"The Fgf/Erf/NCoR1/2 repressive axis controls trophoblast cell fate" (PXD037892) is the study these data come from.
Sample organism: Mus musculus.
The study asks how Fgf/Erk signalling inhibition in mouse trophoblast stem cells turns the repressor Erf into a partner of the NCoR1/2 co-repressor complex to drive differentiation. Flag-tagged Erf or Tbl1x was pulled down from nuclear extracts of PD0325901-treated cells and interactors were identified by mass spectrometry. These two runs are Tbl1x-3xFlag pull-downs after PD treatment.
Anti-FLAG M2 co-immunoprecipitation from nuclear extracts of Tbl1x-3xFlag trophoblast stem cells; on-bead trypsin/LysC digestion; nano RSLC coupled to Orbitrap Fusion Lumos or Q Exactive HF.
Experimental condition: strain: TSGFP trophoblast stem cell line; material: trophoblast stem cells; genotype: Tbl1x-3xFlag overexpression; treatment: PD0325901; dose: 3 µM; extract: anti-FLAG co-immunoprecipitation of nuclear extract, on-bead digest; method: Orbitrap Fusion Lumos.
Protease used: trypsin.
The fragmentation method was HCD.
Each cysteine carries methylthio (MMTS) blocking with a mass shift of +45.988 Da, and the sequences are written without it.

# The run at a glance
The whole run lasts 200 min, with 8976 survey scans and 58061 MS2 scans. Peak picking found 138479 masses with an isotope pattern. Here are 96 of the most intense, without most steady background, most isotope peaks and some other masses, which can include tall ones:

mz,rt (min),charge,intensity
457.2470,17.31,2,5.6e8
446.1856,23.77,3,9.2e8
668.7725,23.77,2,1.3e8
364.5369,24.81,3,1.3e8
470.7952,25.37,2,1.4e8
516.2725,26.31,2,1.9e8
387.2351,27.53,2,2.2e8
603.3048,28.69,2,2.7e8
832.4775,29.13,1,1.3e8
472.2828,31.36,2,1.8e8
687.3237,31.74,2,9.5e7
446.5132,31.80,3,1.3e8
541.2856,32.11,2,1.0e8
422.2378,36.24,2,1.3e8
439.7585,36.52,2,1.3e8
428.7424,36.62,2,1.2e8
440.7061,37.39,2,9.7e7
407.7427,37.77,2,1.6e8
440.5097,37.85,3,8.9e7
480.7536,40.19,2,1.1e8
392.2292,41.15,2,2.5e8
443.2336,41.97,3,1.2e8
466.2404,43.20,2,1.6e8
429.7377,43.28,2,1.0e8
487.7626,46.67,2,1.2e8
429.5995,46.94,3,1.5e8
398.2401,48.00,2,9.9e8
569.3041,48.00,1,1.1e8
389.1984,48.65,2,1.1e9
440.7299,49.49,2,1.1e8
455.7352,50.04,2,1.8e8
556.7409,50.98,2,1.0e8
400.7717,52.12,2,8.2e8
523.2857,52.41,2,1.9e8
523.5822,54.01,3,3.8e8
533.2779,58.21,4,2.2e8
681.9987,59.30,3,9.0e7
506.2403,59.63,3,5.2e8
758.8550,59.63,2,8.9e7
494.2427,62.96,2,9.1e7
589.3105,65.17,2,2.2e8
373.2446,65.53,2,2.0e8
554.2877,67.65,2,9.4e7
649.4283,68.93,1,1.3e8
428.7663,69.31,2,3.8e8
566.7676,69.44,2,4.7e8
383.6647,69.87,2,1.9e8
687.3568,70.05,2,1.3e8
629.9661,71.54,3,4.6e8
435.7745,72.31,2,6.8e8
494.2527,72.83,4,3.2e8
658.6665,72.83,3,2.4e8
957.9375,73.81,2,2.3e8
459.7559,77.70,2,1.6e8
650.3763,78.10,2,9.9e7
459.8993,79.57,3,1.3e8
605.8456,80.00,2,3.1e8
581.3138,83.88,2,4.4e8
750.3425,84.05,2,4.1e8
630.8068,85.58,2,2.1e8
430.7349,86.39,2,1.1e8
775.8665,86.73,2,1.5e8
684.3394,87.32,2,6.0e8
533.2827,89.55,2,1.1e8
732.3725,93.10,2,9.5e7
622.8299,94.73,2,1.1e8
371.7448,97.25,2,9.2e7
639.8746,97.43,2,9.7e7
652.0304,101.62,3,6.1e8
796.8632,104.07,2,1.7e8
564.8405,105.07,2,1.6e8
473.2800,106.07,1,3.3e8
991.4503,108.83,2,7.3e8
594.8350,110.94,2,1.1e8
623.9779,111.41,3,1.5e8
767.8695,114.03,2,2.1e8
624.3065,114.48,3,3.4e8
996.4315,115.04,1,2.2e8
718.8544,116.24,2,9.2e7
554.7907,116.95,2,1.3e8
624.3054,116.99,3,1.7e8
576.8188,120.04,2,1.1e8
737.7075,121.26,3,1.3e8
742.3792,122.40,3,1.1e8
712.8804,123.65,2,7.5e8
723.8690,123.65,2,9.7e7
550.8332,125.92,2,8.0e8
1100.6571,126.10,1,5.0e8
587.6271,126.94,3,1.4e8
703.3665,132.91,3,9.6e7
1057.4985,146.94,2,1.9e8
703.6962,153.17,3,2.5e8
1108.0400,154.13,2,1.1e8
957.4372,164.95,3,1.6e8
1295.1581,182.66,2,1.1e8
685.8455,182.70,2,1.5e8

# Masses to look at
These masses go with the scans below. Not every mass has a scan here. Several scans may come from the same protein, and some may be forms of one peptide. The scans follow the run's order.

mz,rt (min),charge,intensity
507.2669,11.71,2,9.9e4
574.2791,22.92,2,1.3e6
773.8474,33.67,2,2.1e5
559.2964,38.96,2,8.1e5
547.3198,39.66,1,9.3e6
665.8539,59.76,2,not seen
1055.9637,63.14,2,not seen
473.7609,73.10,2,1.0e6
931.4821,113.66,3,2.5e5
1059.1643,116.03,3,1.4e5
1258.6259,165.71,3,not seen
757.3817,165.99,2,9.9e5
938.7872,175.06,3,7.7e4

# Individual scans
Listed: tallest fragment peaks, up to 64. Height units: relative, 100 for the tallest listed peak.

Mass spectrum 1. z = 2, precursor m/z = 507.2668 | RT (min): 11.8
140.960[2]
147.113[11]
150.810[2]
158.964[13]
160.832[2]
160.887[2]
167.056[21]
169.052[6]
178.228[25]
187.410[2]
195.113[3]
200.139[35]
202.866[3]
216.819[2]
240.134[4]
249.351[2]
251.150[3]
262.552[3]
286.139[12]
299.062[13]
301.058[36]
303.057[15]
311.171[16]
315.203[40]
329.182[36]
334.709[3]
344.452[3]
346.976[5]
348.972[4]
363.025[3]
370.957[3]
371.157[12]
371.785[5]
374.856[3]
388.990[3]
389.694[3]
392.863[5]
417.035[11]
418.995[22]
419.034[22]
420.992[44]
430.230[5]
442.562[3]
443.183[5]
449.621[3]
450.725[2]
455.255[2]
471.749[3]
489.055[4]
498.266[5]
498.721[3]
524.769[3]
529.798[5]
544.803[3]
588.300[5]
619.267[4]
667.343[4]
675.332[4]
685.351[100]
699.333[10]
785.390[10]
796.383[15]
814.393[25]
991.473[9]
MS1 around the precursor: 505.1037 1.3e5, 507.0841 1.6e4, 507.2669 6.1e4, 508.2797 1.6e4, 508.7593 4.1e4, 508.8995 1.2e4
Peptide matches:
1. AKEPGTDPAK (confidence 0.99)
Fragment assignments:
685.35	y(7)
315.20	y(3)
329.18	b(3)
200.14	b(2)
814.39	y(8)
311.17	b(3)-18
796.38	b(8)
371.16	int PGTD
286.14	y(6)-17^2+
147.11	y(1)
699.33	b(7)
588.30	y(6)
498.27	precursor-18^2+
430.23	y(4)
667.34	y(7)-18
471.75	y(9)^2+
389.69	b(8)-18^2+

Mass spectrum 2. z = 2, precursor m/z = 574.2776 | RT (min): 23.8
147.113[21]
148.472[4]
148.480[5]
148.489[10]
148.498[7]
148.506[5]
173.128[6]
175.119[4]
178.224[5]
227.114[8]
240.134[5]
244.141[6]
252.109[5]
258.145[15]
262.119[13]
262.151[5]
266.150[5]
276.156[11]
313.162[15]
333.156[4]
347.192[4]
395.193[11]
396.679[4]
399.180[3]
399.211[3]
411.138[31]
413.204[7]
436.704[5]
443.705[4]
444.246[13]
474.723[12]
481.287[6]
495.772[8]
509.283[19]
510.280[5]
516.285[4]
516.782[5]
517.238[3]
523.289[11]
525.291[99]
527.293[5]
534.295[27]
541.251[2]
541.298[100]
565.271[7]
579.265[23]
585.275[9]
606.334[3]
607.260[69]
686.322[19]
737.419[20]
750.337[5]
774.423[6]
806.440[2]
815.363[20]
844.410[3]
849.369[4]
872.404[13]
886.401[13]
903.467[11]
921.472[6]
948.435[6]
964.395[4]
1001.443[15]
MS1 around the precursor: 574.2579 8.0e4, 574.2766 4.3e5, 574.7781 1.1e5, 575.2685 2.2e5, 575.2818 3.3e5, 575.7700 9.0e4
Peptide matches: unknown

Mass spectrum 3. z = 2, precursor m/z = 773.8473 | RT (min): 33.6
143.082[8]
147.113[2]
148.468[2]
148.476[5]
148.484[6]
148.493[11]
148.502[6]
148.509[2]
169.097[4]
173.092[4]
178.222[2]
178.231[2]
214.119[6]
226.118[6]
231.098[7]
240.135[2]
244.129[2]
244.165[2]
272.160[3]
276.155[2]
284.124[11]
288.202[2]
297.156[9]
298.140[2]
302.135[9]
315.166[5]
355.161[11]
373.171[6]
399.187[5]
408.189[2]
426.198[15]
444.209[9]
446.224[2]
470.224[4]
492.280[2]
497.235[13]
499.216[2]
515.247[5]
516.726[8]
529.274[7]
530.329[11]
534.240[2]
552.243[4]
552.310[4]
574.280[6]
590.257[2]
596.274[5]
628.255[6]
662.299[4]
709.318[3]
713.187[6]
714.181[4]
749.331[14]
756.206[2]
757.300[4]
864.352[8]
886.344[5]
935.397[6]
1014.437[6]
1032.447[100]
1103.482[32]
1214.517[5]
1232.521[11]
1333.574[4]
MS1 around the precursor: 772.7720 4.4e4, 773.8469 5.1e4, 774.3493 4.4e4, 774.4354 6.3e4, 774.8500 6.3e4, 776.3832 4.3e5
Peptide matches:
1. AAATEAPADSGAEEEK (confidence 0.99)
Fragment assignments:
1032.45	y(10)
1103.48	y(11)
426.20	b(5)-18
749.33	y(7)
497.24	b(6)-18
1232.52	y(12)
355.16	int APAD
284.12	int PAD
444.21	b(5)
297.16	b(4)-18
302.14	int ATE
143.08	b(2)
864.35	y(8)
516.73	y(10)^2+
231.10	int TE
935.40	y(9)
214.12	b(3)
373.17	int AATE
1014.44	y(10)-18
226.12	int AAT-18
315.17	b(4)
399.19	int TEAP
1214.52	y(12)-18
515.25	b(6)
169.10	int AP
173.09	int AT
662.30	y(6)
1333.57	y(13)
552.24	y(11)^2+
244.13	int AAT
499.22	int PADSGA
147.11	y(1)
534.24	y(4)
276.16	y(2)
298.14	int EAP
240.14	int APA

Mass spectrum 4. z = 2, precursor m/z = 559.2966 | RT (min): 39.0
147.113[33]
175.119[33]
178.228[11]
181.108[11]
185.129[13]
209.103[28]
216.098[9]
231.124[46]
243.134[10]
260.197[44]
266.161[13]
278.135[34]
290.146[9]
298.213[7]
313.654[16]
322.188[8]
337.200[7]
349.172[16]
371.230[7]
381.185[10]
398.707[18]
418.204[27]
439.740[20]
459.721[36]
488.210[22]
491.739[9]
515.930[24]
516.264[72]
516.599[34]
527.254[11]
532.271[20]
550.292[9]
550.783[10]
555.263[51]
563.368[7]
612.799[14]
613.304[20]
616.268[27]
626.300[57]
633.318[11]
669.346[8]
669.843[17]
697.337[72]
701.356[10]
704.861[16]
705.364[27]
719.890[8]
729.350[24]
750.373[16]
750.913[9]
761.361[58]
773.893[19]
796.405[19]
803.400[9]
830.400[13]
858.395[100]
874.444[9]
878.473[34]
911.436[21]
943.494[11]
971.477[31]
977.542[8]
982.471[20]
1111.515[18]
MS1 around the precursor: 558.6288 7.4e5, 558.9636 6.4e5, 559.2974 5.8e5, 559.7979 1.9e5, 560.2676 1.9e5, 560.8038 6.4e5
Peptide matches:
1. RSEDQIELK (confidence 0.99)
Fragment assignments:
858.40	b(7)
260.20	y(2)
147.11	y(1)
971.48	b(8)
616.27	b(5)
729.35	b(6)
488.21	b(4)
830.40	a(7)
550.78	precursor-17^2+
701.36	a(6)
550.29	precursor-18^2+
874.44	y(7)
371.23	y(3)-18
Likely interfering peptide: KHALLEADVAAHQDR [z=3] - y(1) 175.12, b(2) 266.16, y(2) 290.15, b(3) 337.20, y(3) 418.20, y(4) 555.26, b(5) 563.37, y(5) 626.30, y(6) 697.34, y(7) 796.41, b(8) 878.47, y(8) 911.44, b(9) 977.54, y(9) 982.47, y(10) 1111.52

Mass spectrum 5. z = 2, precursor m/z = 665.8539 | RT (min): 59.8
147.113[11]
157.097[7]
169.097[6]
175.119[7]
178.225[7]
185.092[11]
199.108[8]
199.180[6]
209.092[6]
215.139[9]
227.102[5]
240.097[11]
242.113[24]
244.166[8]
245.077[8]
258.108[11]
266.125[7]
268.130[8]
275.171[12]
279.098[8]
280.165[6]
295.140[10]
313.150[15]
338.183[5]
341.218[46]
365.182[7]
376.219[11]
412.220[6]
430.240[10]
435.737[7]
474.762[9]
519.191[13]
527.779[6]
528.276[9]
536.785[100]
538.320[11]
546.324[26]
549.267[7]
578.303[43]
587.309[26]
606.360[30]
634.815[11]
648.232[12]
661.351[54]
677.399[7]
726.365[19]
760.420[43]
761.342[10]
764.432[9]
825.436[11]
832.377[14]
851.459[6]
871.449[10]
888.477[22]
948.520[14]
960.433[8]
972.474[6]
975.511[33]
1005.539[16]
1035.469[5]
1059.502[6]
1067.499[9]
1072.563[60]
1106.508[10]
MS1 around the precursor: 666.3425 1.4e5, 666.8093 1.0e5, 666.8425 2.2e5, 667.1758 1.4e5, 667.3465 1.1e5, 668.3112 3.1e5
Peptide matches:
1. EPVGPSSAPPAPPK (confidence 0.99)
Fragment assignments:
341.22	y(3)
606.36	y(6)
242.11	int GPS
1005.54	y(11)
948.52	y(10)
147.11	y(1)
764.43	y(8)
474.76	y(10)^2+
199.11	a(2)
244.17	y(2)
677.40	y(7)
365.18	b(4)-18
549.27	b(6)-18
209.09	b(2)-18
851.46	y(9)
972.47	b(11)-18
227.10	b(2)

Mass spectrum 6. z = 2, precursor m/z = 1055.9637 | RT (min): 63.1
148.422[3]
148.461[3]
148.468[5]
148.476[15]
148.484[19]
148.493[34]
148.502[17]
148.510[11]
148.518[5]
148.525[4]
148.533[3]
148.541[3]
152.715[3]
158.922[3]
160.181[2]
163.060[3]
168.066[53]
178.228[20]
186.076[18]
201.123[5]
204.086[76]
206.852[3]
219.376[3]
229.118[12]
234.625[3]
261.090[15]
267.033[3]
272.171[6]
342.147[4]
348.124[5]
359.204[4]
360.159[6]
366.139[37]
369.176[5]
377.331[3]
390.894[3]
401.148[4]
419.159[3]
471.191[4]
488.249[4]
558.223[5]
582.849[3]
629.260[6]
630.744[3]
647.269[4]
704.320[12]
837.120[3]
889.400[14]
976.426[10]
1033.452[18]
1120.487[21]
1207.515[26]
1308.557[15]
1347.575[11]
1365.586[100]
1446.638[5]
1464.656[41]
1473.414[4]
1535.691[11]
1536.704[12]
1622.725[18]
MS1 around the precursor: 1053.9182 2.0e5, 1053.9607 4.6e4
Peptide matches:
1. EVMESAVGTSSGSGQSEESPR (confidence 0.99)
Fragment assignments:
1365.59	y(14)
1464.66	y(15)
1207.52	y(12)
1120.49	y(11)
1622.73	y(17)
1033.45	y(10)
1308.56	y(13)
261.09	int ME
889.40	y(8)
1536.70	y(16) M+1
704.32	y(6)
229.12	b(2)
1347.58	y(14)-18
1535.69	y(16)
976.43	y(9)
272.17	y(2)
629.26	b(6)-18
360.16	b(3)
558.22	b(5)-18
1446.64	y(15)-18
201.12	a(2)
348.12	int MES
359.20	y(3)
488.25	y(4)
471.19	b(4)-18
647.27	b(6)
342.15	b(3)-18
419.16	int MESA

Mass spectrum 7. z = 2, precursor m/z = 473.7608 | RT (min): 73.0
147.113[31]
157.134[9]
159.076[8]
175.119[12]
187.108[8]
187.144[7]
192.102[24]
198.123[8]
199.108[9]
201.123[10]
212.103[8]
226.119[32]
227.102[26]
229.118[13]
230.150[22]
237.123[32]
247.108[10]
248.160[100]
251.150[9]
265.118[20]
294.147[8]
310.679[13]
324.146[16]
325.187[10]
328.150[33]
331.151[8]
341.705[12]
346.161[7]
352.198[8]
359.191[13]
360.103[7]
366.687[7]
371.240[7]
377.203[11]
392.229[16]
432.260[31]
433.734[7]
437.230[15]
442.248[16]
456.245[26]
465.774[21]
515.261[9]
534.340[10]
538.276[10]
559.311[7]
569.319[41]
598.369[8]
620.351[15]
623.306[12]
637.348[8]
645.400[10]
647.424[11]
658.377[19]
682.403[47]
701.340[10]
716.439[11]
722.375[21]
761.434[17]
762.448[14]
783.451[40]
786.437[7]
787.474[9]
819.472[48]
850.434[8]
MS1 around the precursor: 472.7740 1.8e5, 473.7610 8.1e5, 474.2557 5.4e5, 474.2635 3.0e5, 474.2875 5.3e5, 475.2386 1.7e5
Peptide matches:
1. YTIHWVK (confidence 0.99)
Fragment assignments:
682.40	y(5)
569.32	y(4)
783.45	y(6)
237.12	a(2)
432.26	y(3)
147.11	y(1)
265.12	b(2)
392.23	y(6)^2+
437.23	int IHW
341.71	y(5)^2+
538.28	int TIHW
247.11	b(2)-18
701.34	b(5)
515.26	b(4)
352.20	int TIH

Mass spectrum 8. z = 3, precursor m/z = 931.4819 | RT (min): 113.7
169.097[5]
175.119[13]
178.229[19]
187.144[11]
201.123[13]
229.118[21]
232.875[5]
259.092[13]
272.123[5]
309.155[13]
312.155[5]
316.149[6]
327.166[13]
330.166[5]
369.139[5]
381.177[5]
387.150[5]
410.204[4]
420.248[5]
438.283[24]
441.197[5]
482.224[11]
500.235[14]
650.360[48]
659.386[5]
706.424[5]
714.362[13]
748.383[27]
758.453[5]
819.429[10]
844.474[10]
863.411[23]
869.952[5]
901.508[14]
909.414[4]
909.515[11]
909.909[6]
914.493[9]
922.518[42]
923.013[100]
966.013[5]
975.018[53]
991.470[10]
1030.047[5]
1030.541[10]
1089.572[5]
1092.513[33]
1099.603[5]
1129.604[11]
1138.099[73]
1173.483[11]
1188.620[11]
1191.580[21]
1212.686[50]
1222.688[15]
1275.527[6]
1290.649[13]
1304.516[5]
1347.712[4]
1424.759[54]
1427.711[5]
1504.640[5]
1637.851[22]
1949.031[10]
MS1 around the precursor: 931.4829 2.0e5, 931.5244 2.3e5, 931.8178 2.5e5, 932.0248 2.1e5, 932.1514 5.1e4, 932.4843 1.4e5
Peptide matches:
1. LDSTTPTQPLTPLHVVTQN(+0.98)GAEASSVK (confidence 0.99)
Fragment assignments:
1138.10	y(22)^2+
975.02	y(19)^2+
1092.51	y(11)
748.38	y(8)
863.41	y(9)
1637.85	y(16)
229.12	b(2)
1191.58	y(12)
500.24	b(5)-18
327.17	int PTQ
309.16	int PTQ-18
1290.65	y(13)
201.12	a(2)
714.36	y(14)^2+
1188.62	y(23)^2+
991.47	y(10)
1030.54	y(20)-17^2+
1949.03	y(19)
819.43	y(16)^2+
316.15	b(3)
966.01	y(19)-18^2+
869.95	y(17)^2+
1030.05	y(20)-18^2+
1089.57	y(21)^2+
272.12	int AEA
1427.71	y(14)
659.39	int PLTPLH
420.25	y(4)
1347.71	b(13)-18

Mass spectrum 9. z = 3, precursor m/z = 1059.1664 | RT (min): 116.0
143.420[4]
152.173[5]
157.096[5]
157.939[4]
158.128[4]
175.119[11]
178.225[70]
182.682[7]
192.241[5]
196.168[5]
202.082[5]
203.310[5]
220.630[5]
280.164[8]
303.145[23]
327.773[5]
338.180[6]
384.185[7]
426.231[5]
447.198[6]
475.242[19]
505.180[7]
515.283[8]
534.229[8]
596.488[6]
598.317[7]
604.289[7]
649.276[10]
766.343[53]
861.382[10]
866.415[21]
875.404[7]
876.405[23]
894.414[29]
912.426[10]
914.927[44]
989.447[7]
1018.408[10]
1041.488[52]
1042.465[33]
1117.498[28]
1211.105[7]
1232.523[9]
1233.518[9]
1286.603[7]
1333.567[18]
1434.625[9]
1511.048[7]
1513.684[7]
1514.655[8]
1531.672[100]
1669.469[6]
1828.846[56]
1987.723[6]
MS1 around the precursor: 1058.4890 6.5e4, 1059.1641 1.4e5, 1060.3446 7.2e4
Peptide matches:
1. GTSSDGVSLSNLTQPSLPTTDQQQEEHYR (confidence 0.99)
Fragment assignments:
1531.67	y(12)
1828.85	y(15)
766.34	y(12)^2+
914.93	y(15)^2+
1117.50	y(8)
475.24	y(3)
1333.57	y(10)
175.12	y(1)
861.38	y(6)
1233.52	y(9) M+1
1232.52	y(9)
1434.63	y(11)
1514.66	y(12)-17
1286.60	y(22)^2+
1513.68	b(16)-18
989.45	y(7)
505.18	b(6)
604.29	y(4)
338.18	y(2)
426.23	int QPSL
157.10	int GV
202.08	int SN

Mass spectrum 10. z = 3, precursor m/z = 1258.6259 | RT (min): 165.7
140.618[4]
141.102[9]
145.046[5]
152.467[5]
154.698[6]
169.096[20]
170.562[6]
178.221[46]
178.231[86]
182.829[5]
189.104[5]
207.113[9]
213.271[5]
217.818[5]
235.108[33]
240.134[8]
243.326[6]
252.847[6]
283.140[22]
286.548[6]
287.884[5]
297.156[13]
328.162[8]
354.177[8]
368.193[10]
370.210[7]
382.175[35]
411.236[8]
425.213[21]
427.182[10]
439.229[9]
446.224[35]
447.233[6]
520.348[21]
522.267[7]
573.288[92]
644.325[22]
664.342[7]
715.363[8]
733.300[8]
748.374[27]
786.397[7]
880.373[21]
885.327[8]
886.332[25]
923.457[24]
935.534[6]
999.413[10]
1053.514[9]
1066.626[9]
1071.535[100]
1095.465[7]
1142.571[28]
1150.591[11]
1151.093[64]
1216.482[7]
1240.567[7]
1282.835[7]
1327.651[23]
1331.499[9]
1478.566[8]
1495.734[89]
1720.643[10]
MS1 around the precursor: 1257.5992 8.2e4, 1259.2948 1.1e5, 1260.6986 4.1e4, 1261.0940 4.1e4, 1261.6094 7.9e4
Peptide matches: unknown

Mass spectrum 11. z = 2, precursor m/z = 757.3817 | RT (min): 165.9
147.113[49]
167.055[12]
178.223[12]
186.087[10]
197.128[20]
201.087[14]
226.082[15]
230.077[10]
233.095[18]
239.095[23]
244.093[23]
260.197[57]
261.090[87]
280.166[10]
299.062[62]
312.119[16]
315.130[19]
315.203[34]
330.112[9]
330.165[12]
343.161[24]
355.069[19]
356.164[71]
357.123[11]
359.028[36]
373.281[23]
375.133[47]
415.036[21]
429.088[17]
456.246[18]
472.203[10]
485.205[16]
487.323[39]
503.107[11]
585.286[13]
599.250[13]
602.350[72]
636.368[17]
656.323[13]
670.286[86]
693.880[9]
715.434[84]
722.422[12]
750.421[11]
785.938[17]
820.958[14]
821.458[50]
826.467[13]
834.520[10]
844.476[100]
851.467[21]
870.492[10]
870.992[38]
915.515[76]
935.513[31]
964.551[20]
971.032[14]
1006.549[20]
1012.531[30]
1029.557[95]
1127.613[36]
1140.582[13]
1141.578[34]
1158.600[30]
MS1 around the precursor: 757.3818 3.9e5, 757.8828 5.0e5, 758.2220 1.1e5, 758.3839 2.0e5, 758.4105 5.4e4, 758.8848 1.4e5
Peptide matches: no confident match

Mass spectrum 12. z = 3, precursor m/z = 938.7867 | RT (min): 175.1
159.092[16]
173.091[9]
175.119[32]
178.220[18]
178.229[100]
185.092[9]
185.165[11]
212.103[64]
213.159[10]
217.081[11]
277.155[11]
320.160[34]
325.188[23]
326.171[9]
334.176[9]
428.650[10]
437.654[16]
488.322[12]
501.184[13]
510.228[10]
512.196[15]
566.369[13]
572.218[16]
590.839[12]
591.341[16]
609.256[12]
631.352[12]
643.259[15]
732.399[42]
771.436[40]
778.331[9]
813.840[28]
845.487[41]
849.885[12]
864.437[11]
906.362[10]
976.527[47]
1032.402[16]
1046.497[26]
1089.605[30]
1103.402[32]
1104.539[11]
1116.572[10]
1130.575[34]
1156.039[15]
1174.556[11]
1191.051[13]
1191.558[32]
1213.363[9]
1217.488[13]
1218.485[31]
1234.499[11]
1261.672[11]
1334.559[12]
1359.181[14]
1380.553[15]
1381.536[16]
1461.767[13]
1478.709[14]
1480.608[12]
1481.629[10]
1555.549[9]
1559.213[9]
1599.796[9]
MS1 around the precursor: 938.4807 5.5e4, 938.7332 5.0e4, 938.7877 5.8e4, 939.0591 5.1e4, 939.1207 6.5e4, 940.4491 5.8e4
Peptide matches:
1. VGYLAASQCFHEGTDVIMLTTNQIR at M+1 (confidence 0.90)
Fragment assignments:
976.53	y(8)
732.40	y(6)
845.49	y(7)
320.16	b(3)
1191.56	y(21)^2+ M+1
175.12	y(1)
1089.61	y(9)
1191.05	y(21)^2+
1461.77	y(13)
631.35	y(5)
1334.56	b(12)-18
864.44	y(15)^2+
334.18	int GYL

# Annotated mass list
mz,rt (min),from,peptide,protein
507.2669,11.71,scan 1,AKEPGTDPAK,Znf609
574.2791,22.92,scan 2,unassigned,-
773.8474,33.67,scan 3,AAATEAPADSGAEEEK,Dot1l
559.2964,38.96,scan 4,RSEDQIELK,Rprd2
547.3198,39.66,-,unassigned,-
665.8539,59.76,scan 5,EPVGPSSAPPAPPK,Rprd2
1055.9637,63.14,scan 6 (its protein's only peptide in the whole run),EVMESAVGTSSGSGQSEESPR,Fbxo28 (rests on one peptide)
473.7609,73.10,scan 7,YTIHWVK,Ighv1-62-2
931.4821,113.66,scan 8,LDSTTPTQPLTPLHVVTQN(+0.98)GAEASSVK,Znf609
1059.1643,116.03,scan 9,GTSSDGVSLSNLTQPSLPTTDQQQEEHYR,Rprd2
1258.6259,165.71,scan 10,unassigned,-
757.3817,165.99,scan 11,unassigned,-
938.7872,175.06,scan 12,VGYLAASQCFHEGTDVIMLTTNQIR at M+1,Ap3d1

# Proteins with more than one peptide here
- Scans 1 and 8: 2 peptides of Zinc finger protein 609 (Znf609, Q8BZ47). These scans cover residues 812-838 and 1069-1078 of its 1413 residues.
- Scans 4, 5 and 9: 3 peptides of Regulation of nuclear pre-mRNA domain-containing protein 2 (Rprd2, Q6NXI6). These scans cover residues 220-228, 1052-1080 and 1226-1239 of its 1469 residues.